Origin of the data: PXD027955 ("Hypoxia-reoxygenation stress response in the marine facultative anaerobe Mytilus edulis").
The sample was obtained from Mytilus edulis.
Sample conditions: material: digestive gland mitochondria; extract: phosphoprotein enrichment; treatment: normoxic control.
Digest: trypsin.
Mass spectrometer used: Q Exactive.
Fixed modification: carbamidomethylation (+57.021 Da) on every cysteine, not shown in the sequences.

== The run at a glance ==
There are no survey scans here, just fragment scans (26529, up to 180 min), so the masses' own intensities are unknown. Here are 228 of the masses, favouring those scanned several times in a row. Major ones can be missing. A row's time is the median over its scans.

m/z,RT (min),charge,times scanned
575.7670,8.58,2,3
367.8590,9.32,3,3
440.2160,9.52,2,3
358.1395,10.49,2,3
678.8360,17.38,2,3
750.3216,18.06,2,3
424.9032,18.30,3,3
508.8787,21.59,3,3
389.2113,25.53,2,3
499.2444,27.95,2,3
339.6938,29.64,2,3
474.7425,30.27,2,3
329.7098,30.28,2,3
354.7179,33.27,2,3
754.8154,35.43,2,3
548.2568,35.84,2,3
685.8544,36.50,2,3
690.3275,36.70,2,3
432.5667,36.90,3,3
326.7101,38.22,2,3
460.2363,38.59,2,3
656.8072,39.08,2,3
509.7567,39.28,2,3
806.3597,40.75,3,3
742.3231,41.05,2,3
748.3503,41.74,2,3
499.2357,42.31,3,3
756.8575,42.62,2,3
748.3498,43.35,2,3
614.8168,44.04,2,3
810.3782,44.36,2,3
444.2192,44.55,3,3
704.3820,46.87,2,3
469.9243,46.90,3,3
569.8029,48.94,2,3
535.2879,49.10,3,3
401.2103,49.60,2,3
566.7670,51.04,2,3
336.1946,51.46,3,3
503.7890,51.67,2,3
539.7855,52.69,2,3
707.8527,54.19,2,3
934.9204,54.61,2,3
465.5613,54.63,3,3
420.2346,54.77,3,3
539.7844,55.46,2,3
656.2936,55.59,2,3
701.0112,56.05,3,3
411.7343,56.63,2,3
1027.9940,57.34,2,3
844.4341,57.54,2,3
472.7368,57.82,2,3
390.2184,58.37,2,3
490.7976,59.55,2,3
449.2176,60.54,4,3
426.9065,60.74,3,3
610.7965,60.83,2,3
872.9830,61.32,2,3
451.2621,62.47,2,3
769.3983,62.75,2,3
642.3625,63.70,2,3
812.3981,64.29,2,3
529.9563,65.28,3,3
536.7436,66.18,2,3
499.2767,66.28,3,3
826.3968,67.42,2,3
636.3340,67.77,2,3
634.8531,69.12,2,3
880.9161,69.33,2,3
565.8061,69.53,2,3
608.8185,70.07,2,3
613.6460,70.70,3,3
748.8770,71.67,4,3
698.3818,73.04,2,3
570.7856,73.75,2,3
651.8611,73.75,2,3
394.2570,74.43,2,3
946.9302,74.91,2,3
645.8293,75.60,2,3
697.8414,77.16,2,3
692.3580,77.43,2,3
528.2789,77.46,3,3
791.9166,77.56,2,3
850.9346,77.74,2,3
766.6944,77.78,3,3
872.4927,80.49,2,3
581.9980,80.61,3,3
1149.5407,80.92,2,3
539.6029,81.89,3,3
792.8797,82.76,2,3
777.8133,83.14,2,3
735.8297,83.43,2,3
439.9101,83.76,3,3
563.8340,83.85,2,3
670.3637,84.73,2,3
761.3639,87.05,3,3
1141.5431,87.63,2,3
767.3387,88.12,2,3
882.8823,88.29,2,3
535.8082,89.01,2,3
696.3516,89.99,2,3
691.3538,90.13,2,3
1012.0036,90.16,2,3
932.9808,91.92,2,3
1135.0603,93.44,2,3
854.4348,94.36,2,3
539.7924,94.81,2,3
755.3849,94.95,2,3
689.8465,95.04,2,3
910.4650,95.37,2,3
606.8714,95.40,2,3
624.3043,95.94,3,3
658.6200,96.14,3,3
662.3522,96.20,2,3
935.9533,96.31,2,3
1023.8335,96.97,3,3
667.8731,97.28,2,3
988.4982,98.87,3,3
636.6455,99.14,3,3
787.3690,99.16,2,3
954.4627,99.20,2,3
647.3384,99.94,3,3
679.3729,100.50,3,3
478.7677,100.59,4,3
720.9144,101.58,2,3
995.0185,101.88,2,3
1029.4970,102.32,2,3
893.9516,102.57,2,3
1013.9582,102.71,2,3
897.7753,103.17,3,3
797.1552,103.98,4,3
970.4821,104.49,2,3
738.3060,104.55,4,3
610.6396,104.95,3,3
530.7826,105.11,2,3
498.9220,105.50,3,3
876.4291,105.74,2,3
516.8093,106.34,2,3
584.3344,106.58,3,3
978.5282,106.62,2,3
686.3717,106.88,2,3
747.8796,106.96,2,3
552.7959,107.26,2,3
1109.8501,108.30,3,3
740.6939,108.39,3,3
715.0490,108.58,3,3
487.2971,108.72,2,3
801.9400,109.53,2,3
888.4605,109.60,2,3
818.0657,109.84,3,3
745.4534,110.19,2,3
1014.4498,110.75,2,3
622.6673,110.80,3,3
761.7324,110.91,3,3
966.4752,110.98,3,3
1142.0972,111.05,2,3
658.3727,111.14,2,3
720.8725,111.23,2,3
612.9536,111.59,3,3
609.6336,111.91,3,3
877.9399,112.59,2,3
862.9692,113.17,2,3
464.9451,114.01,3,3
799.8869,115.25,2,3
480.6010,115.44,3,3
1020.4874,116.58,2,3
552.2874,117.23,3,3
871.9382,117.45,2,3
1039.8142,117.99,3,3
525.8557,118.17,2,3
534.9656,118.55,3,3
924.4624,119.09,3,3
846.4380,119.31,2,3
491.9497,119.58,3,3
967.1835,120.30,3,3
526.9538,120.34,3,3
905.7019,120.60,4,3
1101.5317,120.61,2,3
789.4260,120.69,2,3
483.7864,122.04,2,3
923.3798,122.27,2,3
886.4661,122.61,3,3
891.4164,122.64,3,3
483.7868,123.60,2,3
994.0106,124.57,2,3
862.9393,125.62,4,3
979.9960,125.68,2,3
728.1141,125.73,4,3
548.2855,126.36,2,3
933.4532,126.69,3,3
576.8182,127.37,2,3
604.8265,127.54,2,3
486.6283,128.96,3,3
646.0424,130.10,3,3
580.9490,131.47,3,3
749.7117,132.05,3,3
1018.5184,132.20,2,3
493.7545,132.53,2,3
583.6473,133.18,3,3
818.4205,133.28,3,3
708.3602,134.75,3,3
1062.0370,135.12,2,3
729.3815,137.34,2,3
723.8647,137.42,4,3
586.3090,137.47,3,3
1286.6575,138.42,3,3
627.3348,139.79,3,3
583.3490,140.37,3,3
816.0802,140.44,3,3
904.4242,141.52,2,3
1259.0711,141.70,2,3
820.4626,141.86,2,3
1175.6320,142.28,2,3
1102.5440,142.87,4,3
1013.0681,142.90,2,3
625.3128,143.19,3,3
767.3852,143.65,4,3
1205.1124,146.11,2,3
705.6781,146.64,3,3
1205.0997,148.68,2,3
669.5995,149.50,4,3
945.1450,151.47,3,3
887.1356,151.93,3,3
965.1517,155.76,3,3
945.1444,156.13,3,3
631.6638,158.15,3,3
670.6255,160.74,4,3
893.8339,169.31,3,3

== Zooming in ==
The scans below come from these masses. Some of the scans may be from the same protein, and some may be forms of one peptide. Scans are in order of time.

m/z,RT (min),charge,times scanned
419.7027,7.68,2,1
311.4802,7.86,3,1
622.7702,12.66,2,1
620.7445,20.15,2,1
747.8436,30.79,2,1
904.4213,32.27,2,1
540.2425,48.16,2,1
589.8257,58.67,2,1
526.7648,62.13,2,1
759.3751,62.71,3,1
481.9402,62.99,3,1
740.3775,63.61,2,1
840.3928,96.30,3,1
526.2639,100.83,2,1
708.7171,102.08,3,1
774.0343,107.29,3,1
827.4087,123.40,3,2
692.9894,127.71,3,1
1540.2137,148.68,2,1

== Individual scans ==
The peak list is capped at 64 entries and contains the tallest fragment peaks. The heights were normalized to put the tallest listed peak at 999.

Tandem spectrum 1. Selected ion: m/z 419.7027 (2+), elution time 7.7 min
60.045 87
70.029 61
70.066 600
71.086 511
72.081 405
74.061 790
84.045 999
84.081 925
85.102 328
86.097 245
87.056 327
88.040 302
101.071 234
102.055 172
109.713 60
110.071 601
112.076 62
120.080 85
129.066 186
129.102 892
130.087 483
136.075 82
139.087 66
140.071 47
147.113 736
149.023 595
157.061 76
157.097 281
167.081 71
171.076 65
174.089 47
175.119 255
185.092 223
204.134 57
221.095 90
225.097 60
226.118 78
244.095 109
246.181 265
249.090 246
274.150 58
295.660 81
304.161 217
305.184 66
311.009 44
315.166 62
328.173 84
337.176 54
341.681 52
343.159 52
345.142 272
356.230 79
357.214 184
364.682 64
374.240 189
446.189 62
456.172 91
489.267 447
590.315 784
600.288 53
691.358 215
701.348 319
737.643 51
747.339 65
Identified fragments: y1 147.113, y2 246.181, y3 374.240, y4 489.267, y5 590.315, y5^2+ 295.660, y6 691.358, b2 249.090, y1-18 129.102, y1-17 130.087, y3-18 356.230, y3-17 357.214, y6-18^2+ 337.176, b2-64 185.092, a2 221.095, int. DQV 343.159, int. TDQ 345.142, int. TTDQ 446.189, imm(V) 72.081, imm(T) 74.061, imm(Q-17) 84.045, imm(K-17) 84.081, imm(D) 88.040, imm(Q) 101.071
Rank 1: M(+15.99)TTDQVK [secure]
From: Uncharacterized protein (MEDL_40995, A0A8S3T8K3)

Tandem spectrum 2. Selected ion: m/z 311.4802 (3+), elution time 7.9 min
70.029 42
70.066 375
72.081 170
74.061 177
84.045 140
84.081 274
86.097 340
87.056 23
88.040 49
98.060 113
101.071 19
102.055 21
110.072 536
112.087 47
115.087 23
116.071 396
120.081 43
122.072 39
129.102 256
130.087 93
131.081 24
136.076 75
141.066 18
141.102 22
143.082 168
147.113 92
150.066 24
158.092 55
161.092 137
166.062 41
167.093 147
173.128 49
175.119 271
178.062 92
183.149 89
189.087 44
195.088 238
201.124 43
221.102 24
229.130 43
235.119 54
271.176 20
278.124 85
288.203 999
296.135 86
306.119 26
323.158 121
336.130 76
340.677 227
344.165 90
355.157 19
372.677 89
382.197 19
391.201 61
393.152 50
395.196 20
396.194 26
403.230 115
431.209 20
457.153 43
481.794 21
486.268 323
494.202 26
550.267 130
Identified fragments: y1 175.119, y2 288.203, y3 403.230, y4 550.267, y5^2+ 344.165, y6^2+ 372.677, b2 189.087, y1-17 158.092, y2-17 271.176, y4-64 486.268, y6-64^2+ 340.677, a2 161.092, int. TGH-18 278.124, int. TGH 296.135, int. GHM(+15.99)D 457.153, imm(T) 74.061, imm(L/I) 86.097, imm(D) 88.040, imm(H) 110.072, imm(R-17) 112.087
Rank 1: STGHM(+15.99)DLR [secure]
From: DML1/Misato tubulin domain-containing protein (MEDL_17488, A0A8S3R4I2)

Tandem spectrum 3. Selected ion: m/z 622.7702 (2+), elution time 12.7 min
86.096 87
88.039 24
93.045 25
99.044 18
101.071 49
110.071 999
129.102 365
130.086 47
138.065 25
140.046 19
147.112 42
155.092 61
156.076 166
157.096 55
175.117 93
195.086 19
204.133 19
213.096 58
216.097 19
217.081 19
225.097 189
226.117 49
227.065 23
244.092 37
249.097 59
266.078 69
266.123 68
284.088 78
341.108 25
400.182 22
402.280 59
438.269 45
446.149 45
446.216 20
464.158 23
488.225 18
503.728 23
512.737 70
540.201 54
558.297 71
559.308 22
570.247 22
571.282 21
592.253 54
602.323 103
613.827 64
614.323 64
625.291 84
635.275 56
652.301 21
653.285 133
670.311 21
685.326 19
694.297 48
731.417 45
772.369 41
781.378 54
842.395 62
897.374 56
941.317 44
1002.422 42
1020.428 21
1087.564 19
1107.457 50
Identified fragments: y4 464.158, y5 592.253, b2 225.097, b5 540.201, b6 653.285, b7 781.378, b9^2+ 512.737, b10^2+ 570.247, y1-18 88.039, y4-18 446.149, y9-18 1002.422, b6-18 635.275, b8-18^2+ 446.216, b9-18^2+ 503.728, a6 625.291, int. QD-28 216.097, int. SE 217.081, int. QD 244.092, imm(L/I) 86.096, imm(Q) 101.071, imm(H) 110.071
Rank 1: HSEEGLKQDDS [secure]
From: DUF7789 domain-containing protein (MEDL_40028, A0A8S3T0V4)

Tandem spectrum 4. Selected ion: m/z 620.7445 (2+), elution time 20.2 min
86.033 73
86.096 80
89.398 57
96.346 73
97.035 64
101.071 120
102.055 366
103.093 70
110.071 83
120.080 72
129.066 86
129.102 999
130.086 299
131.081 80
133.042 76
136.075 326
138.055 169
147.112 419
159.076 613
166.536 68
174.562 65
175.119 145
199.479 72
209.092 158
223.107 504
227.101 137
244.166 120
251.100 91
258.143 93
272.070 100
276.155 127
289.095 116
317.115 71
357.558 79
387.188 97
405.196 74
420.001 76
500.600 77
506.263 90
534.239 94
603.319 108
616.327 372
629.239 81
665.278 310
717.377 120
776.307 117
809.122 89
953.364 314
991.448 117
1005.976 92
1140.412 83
Identified fragments: y1 147.112, y2 276.155, y3 405.196, y4 534.239, y5 665.278, y7 953.364, b2 159.076, y1-18 129.102, y1-17 130.086, y2-18 258.143, y3-18 387.188, y6-17 776.307, a2 131.081, imm(Q) 101.071, imm(E) 102.055, imm(C(cam)) 133.042
Rank 1: TGECQMEEEK [secure]
From: HECT-type E3 ubiquitin transferase (MEDL_43243, A0A8S3TA28)

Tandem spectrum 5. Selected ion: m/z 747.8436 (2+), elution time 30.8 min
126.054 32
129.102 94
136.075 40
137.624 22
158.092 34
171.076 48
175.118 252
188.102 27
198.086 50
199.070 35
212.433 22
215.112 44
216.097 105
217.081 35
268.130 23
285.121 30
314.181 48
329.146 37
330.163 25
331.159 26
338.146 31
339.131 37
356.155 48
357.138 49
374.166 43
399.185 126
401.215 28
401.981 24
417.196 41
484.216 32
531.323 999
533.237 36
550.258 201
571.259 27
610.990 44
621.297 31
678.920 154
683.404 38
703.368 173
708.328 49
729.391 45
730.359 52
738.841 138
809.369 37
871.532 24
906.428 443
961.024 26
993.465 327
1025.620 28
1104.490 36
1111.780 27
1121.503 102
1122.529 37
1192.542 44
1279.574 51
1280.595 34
Identified fragments: y1 175.118, y4 550.258, y5 621.297, y6 708.328, y7 809.369, y8 906.428, y9 993.465, y10 1121.503, y11 1192.542, y12 1279.574, b2 216.097, b4 374.166, y1-17 158.092, y4-17 533.237, y10-17 1104.490, b2-18 198.086, b2-17 199.070, b3-18 285.121, b4-18 356.155, b4-17 357.138, b5-18 484.216, a2 188.102, precursor-18^2+ 738.841, imm(Y) 136.075
Rank 1: QSSAQSPTSAPYDR [secure]
From: DOCK3 (MEDL_32974, A0A8S3SFP6)

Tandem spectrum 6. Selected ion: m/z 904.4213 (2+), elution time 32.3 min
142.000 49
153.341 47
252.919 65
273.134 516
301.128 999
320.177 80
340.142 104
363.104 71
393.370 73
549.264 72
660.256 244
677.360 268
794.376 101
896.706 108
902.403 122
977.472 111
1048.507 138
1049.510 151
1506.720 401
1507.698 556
Identified fragments: y4 549.264, y5 677.360, y8 977.472, y9 1048.507, y13 1506.720, b2 301.128, b5 660.256, a2 273.134, y9 M+1 1049.510
Rank 1: HYTEEVAANDKECIK via the M+1 peak [probable]
From: Proteasome subunit alpha type (MEDL_61506, A0A8S3UW39)

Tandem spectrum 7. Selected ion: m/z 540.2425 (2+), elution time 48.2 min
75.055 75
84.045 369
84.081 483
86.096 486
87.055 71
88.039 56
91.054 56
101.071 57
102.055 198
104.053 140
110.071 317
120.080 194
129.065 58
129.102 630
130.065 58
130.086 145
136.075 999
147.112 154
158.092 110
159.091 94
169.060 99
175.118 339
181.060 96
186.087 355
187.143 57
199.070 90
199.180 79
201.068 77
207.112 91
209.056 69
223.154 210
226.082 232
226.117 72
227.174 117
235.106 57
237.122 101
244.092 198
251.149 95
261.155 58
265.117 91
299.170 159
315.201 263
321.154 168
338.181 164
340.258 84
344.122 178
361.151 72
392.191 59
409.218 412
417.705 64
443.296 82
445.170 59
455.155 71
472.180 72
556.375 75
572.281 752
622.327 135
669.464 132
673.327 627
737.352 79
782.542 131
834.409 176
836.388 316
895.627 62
Identified fragments: y1 175.118, y2 338.181, y3 409.218, y4 572.281, y5 673.327, y6 836.388, b2 244.092, y1-17 158.092, y2-17 321.154, y3-17 392.191, b2-18 226.082, a1 102.055, imm(E-18) 84.045, imm(N) 87.055, imm(Y) 136.075
Rank 1: ENYTYAYR [secure]
From: Dyp-type peroxidase C-terminal domain-containing protein (MEDL_40324, A0A8S3T675)

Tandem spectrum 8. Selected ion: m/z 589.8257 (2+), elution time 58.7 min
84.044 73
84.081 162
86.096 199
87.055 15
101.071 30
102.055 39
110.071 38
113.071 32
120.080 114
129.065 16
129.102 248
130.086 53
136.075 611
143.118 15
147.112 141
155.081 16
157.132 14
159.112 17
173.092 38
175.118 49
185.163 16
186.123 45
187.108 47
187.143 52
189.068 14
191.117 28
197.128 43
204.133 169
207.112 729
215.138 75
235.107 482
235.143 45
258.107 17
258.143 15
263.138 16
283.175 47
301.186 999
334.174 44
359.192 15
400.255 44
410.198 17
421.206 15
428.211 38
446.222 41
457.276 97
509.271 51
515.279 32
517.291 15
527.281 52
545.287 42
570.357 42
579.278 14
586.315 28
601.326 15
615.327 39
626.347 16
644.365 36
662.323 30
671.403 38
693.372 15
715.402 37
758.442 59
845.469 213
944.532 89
Identified fragments: y1 147.112, y2 204.133, y3 301.186, y4 400.255, y5 457.276, y6 570.357, y7 671.403, y8 758.442, y9 845.469, y10 944.532, b2 235.107, b3 334.174, b4 421.206, y1-18 129.102, y1-17 130.086, y2-18 186.123, y2-17 187.108, y3-18 283.175, a2 207.112, int. PG 155.081, int. TI-28 187.143, int. VP 197.128, int. TI 215.138, int. YV-28 235.143, int. YV 263.138, int. STIG 359.192, imm(K-17) 84.081, imm(L/I) 86.096, imm(Y) 136.075
Rank 1: AYVSSTIGVPGK [secure]
From: Eukaryotic translation initiation factor 3 subunit F (MEDL_10729, A0A8S3QMD8)

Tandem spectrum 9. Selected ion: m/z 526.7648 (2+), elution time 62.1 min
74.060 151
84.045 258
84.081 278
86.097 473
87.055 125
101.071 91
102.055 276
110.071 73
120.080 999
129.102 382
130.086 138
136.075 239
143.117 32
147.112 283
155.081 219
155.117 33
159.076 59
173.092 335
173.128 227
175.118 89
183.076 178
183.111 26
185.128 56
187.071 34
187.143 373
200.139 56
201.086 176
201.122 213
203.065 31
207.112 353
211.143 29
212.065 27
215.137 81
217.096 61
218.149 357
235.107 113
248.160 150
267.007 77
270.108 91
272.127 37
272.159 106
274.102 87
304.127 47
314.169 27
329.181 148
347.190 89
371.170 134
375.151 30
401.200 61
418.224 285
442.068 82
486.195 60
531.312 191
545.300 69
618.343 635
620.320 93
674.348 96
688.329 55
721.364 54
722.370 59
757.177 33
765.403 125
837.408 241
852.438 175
Identified fragments: y1 147.112, y2 218.149, y3 347.190, y4 418.224, y5 531.312, y6 618.343, y7 765.403, y8 852.438, b2 201.086, y1-18 129.102, y1-17 130.086, y2-18 200.139, y2-17 201.122, y3-18 329.181, y4-17 401.200, b2-18 183.076, b3-18 270.108, b7-18 688.329, a1 102.055, a2 173.092, int. AS 159.076, int. LA 185.128, int. SF-28 207.112, int. SF-18 217.096, int. SF 235.107, int. SLA 272.159, int. LAE 314.169, imm(E-18) 84.045, imm(K-17) 84.081, imm(L/I) 86.097, imm(F) 120.080
Rank 1: EASFSLAEAK [secure]
From: ATPeV1D (MEDL_53094, A0A8S3UEZ0)

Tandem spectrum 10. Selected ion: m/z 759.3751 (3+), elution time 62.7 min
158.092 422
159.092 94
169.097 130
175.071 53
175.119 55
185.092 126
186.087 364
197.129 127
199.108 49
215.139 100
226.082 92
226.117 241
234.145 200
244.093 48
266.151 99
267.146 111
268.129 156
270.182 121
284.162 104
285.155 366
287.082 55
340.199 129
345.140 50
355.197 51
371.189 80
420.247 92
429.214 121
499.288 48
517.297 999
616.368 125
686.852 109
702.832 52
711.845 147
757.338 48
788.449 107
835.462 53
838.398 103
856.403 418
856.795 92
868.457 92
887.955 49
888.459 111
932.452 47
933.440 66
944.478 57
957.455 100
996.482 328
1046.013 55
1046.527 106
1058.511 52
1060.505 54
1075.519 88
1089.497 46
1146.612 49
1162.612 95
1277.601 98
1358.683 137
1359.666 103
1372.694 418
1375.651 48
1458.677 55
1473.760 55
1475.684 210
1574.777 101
Identified fragments: y2 234.145, y4 420.247, y5 517.297, y6 616.368, y8 788.449, y11 1146.612, y13 1372.694, y13^2+ 686.852, y14 1473.760, y15 1574.777, y17^2+ 887.955, y19^2+ 996.482, y20^2+ 1046.013, b2 186.087, b3 285.155, y5-18 499.288, b3-18 267.146, b3-17 268.129, a2 158.092, int. PS 185.092, int. VP 197.129, int. TP 199.108, int. LT 215.139, int. VPS-18 266.151, int. VPS 284.162, int. PEK 355.197, int. PSVS 371.189
Rank 1: NAVGCSLTTPEKDDATVPSVSK [secure]
From: Uncharacterized protein (MEDL_13885, A0A8S3QTR5)

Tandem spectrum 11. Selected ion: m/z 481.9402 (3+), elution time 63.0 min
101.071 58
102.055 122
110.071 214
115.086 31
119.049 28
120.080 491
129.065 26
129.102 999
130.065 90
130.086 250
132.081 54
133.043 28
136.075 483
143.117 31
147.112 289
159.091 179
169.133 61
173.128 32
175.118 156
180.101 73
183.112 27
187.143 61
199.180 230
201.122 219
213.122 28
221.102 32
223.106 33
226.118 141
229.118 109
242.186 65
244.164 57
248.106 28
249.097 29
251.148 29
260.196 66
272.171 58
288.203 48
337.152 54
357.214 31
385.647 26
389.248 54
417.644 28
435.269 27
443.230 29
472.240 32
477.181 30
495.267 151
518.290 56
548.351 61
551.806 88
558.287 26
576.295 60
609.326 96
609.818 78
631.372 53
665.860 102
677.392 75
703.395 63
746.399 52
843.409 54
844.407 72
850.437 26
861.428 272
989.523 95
Identified fragments: y1 147.112, y3 389.248, y4 518.290, y5 631.372, y6 746.399, y7 861.428, y8 989.523, y8^2+ 495.267, y9^2+ 551.806, y10^2+ 609.326, y11^2+ 665.860, y1-18 129.102, y1-17 130.086, y7-18 843.409, y7-17 844.407, b10-18^2+ 576.295, a2 199.180, int. DLK 357.214, int. DLKD 472.240, imm(E) 102.055
Rank 1: ILDLKDDLENKK [secure]
From: PPP1R16A (MEDL_64083, A0A8S3VCF6)

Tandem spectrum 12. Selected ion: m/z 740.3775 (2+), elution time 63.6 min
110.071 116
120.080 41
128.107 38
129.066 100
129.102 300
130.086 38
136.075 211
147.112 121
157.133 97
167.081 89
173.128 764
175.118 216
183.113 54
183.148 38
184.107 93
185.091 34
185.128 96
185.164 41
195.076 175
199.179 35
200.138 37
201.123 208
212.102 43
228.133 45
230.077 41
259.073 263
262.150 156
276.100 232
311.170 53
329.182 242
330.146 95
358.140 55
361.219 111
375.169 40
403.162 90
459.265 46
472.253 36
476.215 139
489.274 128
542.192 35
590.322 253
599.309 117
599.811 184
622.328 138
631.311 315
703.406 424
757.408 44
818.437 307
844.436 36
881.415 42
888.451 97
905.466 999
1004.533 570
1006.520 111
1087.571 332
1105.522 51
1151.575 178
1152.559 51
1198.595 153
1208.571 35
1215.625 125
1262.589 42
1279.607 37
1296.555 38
Identified fragments: y1 175.118, y2 262.150, y3 361.219, y4 489.274, y5 590.322, y6 703.406, y7 818.437, y8 905.466, y9 1004.533, y10 1151.575, b2 201.123, b3 329.182, b4 476.215, y4-17 472.253, y8-17 888.451, y10-64 1087.571, y11-64 1215.625, y11-17 1262.589, y11-18^2+ 631.311, b2-18 183.113, b3-18 311.170, a2 173.128, int. VQ-28 200.138, int. VQ 228.133, int. QM(+15.99) 276.100, int. VQM(+15.99) 375.169
Rank 1: TVQM(+15.99)VSDLTQVSR [secure]
From: Eukaryotic translation initiation factor 3 subunit F (MEDL_10729, A0A8S3QMD8)

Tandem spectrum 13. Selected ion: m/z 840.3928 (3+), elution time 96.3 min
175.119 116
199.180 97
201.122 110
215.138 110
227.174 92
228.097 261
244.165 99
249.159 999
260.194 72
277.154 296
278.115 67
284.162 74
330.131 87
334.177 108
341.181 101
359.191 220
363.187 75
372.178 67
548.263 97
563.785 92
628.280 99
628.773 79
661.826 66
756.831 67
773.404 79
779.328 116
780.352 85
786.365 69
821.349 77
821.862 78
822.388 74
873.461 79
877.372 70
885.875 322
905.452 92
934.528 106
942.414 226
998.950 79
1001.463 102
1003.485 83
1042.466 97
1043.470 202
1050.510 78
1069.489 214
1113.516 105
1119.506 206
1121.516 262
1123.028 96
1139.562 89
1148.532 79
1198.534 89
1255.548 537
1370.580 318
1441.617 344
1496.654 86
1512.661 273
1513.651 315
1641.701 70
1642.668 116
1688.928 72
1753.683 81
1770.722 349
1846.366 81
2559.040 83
Identified fragments: y3 363.187, y5 548.263, y9 1069.489, y10 1198.534, y11 1255.548, y11^2+ 628.280, y12 1370.580, y13 1441.617, y14 1512.661, y14^2+ 756.831, y15 1641.701, y15^2+ 821.349, y16 1770.722, y16^2+ 885.875, y17^2+ 942.414, y18^2+ 998.950, y21^2+ 1121.516, b2 277.154, b3 334.177, a2 249.159, int. LI-28 199.180, int. TL 215.138, int. LI 227.174, int. EEA 330.131, int. IGST 359.191, int. IEE 372.178
Rank 1: YIGSTLIEEAADGESYRDGQSEK via the M+1 peak [secure]
From: LDLRAP1 (MEDL_54730, A0A8S3UGE0)

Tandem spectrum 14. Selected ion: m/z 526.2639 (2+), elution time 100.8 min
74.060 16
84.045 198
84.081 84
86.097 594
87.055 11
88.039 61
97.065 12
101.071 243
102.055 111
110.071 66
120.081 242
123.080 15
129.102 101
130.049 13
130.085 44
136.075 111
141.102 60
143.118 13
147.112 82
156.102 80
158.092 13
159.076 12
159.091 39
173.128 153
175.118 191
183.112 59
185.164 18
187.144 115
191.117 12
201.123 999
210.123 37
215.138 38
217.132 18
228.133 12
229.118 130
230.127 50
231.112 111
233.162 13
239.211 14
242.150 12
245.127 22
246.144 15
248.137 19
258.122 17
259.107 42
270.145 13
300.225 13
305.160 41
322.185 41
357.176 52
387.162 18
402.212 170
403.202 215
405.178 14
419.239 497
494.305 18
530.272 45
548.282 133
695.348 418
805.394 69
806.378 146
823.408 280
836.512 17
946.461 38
Identified fragments: y1 175.118, y2 322.185, y3 419.239, y4 548.282, y5 695.348, y6 823.408, b2 229.118, b3 357.176, y1-17 158.092, y2-17 305.160, y3-17 402.212, y4-18 530.272, y6-18 805.394, y6-17 806.378, y6-18^2+ 403.202, a1 88.039, a2 201.123, int. PF-28 217.132, int. IQ 242.150, int. PF 245.127, int. QFE-18 387.162, int. QFE 405.178, imm(E-18) 84.045, imm(L/I) 86.097, imm(Q) 101.071, imm(E) 102.055, imm(F) 120.081
Rank 1: DIQFEPFR [secure]
From: Uncharacterized protein (MEDL_12909, A0A8S3QNB7)

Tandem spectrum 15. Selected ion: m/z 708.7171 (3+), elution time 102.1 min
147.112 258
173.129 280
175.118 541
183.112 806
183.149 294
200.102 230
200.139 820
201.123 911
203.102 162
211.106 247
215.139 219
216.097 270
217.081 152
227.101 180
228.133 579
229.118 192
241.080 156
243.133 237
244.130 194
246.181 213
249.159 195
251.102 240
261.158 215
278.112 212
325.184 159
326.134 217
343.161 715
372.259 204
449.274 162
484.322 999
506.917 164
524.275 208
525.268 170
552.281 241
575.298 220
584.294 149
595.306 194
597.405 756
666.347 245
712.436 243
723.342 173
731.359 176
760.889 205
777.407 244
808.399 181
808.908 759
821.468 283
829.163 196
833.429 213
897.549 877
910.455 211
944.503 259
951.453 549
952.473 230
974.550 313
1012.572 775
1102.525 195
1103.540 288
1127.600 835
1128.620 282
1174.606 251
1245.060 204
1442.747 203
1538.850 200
Identified fragments: nothing assigned
Rank 1: no reliable match

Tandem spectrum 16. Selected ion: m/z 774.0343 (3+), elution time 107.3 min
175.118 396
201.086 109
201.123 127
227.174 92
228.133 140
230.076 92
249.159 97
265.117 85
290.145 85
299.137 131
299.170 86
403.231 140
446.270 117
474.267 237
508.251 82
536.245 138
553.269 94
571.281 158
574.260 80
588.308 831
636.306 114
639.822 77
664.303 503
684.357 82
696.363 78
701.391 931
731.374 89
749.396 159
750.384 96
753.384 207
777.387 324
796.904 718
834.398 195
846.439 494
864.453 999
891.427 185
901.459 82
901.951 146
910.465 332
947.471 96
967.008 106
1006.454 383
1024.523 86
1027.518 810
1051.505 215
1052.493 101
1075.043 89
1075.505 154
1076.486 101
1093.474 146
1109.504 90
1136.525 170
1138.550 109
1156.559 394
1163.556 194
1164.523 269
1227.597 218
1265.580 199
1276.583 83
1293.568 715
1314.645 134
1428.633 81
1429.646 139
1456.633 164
Identified fragments: y1 175.118, y2 290.145, y3 403.231, y4 474.267, y5 588.308, y6 701.391, y7 864.453, y8 1027.518, y9 1156.559, y10 1227.597, y12 1429.646, b4 536.245, b5 664.303, b6 777.387, b7 891.427, b8 1006.454, b10 1164.523, b11 1293.568, b12 1456.633, y5-17 571.281, y7-18 846.439, y9-18 1138.550, a4 508.251, a5 636.306, a6 749.396, a10 1136.525, a11 1265.580, a12 1428.633, int. AE 201.086, int. LN 228.133, int. ND 230.076, int. LNA 299.170
Rank 1: SREYQLNDSAEYYLNALDR [secure]
From: Guanine nucleotide-binding protein G(i) subunit alpha (MEDL_25129, A0A8S3RSG3)

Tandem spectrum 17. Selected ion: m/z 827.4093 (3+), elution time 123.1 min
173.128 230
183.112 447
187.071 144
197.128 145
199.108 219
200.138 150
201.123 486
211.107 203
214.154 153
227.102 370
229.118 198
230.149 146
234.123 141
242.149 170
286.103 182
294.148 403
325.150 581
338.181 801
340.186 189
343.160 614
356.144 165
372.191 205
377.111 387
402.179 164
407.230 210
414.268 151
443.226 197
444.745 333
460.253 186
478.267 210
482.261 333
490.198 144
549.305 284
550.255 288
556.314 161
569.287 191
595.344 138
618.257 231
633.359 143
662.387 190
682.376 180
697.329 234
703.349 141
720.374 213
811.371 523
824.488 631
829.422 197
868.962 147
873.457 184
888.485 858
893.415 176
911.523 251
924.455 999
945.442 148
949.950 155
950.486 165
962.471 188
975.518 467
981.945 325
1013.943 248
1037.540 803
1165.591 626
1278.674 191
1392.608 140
Identified fragments: y2 294.148, y3 407.230, y4 478.267, y5 549.305, y6 662.387, y8 888.485, y8^2+ 444.745, y9 975.518, b2 242.149, b4 460.253, b6 720.374, b9 962.471, b13 1392.608, y2-64 230.149, y4-64 414.268, y8-64 824.488, b3-17 372.191, b4-17 443.226, b5-17 556.314, b6-17 703.349, b9-17 945.442, a2 214.154, int. PEL 340.186, int. PELAA 482.261, int. PELAAI 595.344
Rank 1: QLFALM(+15.99)GNADEGELSPELAAIM(+15.99)K [secure]
From: Guanine nucleotide-binding protein G(i) subunit alpha (MEDL_25129, A0A8S3RSG3)

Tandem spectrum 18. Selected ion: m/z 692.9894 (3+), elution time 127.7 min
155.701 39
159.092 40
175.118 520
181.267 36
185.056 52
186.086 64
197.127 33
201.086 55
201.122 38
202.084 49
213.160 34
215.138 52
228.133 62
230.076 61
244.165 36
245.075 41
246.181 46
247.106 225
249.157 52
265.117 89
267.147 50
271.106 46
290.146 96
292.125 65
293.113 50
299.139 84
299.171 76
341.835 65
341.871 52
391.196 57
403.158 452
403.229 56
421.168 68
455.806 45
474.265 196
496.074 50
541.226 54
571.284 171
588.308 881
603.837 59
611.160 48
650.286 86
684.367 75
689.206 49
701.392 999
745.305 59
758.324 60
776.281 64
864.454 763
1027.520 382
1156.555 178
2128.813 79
Relative to scan 16, this peptide measures about 243.13 Da lighter. Recurring here: that scan's y2, y3, y4, y5, y6, y7, y8 and y9. Moved by the same mass: that scan's b4 to 293.113 (b2 here), b5 to 421.168 (b3 here).
Identified fragments: y1 175.118, y2 290.146, y3 403.229, y4 474.265, y5 588.308, y6 701.392, y7 864.454, y8 1027.520, y9 1156.555, b2 293.113, b3 421.168, y5-17 571.284, y6-17 684.367, b3-18 403.158, a2 265.117, int. NA 186.086, int. AE 201.086, int. LN 228.133, int. ND 230.076, int. LNA 299.171, int. YLN 391.196
Rank 1: EYQLNDSAEYYLNALDR [secure]
From: Guanine nucleotide-binding protein G(i) subunit alpha (MEDL_25129, A0A8S3RSG3)

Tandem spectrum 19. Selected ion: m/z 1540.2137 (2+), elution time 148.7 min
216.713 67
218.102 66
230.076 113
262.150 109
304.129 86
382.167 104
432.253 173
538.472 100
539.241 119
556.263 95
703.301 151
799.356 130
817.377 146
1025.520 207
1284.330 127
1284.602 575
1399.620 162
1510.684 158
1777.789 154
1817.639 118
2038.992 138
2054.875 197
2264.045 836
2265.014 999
Identified fragments: y2 262.150, y4 432.253, y9 1025.520, y12 1284.602, y13 1399.620, y16 1777.789, y20 2264.045, b2 230.076, b6 556.263, b7 703.301, b19 2054.875, y14-17 1510.684, b4-18 382.167, b6-17 539.241, b8-17 799.356, int. GVM(+15.99) 304.129
Rank 1: DNVAGVM(+15.99)LPIFESYQDGSDSYELTGLSR [probable]
From: ATPeV1D (MEDL_53094, A0A8S3UEZ0)

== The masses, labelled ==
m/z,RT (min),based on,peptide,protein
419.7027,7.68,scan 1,M(+15.99)TTDQVK,Uncharacterized protein (A0A8S3T8K3)
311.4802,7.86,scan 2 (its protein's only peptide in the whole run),STGHM(+15.99)DLR,DML1/Misato tubulin domain-containing protein (A0A8S3R4I2) (rests on one peptide)
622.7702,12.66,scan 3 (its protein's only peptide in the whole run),HSEEGLKQDDS,DUF7789 domain-containing protein (A0A8S3T0V4) (rests on one peptide)
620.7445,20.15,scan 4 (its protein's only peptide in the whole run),TGECQMEEEK,HECT-type E3 ubiquitin transferase (A0A8S3TA28) (rests on one peptide)
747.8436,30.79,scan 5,QSSAQSPTSAPYDR,DOCK3 (A0A8S3SFP6)
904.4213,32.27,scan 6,HYTEEVAANDKECIK via the M+1 peak,Proteasome subunit alpha type (A0A8S3UW39)
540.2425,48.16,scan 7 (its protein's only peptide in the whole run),ENYTYAYR,Dyp-type peroxidase C-terminal domain-containing protein (A0A8S3T675) (rests on one peptide)
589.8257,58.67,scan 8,AYVSSTIGVPGK,Eukaryotic translation initiation factor 3 subunit F (A0A8S3QMD8)
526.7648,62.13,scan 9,EASFSLAEAK,ATPeV1D (A0A8S3UEZ0)
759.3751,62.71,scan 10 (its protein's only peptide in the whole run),NAVGCSLTTPEKDDATVPSVSK,Uncharacterized protein (A0A8S3QTR5) (rests on one peptide)
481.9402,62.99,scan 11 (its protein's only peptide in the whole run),ILDLKDDLENKK,PPP1R16A (A0A8S3VCF6) (rests on one peptide)
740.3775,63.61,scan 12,TVQM(+15.99)VSDLTQVSR,Eukaryotic translation initiation factor 3 subunit F (A0A8S3QMD8)
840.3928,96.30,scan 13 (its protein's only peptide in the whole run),YIGSTLIEEAADGESYRDGQSEK via the M+1 peak,LDLRAP1 (A0A8S3UGE0) (rests on one peptide)
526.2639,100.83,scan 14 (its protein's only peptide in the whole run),DIQFEPFR,Uncharacterized protein (A0A8S3QNB7) (rests on one peptide)
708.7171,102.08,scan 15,unknown,-
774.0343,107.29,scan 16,SREYQLNDSAEYYLNALDR,Guanine nucleotide-binding protein G(i) subunit alpha (A0A8S3RSG3)
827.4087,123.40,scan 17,QLFALM(+15.99)GNADEGELSPELAAIM(+15.99)K,Guanine nucleotide-binding protein G(i) subunit alpha (A0A8S3RSG3)
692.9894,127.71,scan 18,EYQLNDSAEYYLNALDR,Guanine nucleotide-binding protein G(i) subunit alpha (A0A8S3RSG3)
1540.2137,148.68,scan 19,DNVAGVM(+15.99)LPIFESYQDGSDSYELTGLSR,ATPeV1D (A0A8S3UEZ0)

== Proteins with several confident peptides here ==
- Scans 8 and 12: 2 peptides of Eukaryotic translation initiation factor 3 subunit F (MEDL_10729, A0A8S3QMD8). These scans cover residues 130-141 and 177-189 of its 272 residues.
- Scans 9 and 19: 2 peptides of ATPeV1D (MEDL_53094, A0A8S3UEZ0). These scans cover residues 64-73 and 99-126 of its 251 residues.
- Scans 16, 17 and 18: 3 peptides of Guanine nucleotide-binding protein G(i) subunit alpha (MEDL_25129, A0A8S3RSG3). These scans cover residues 106-128 and 143-161 of its 350 residues.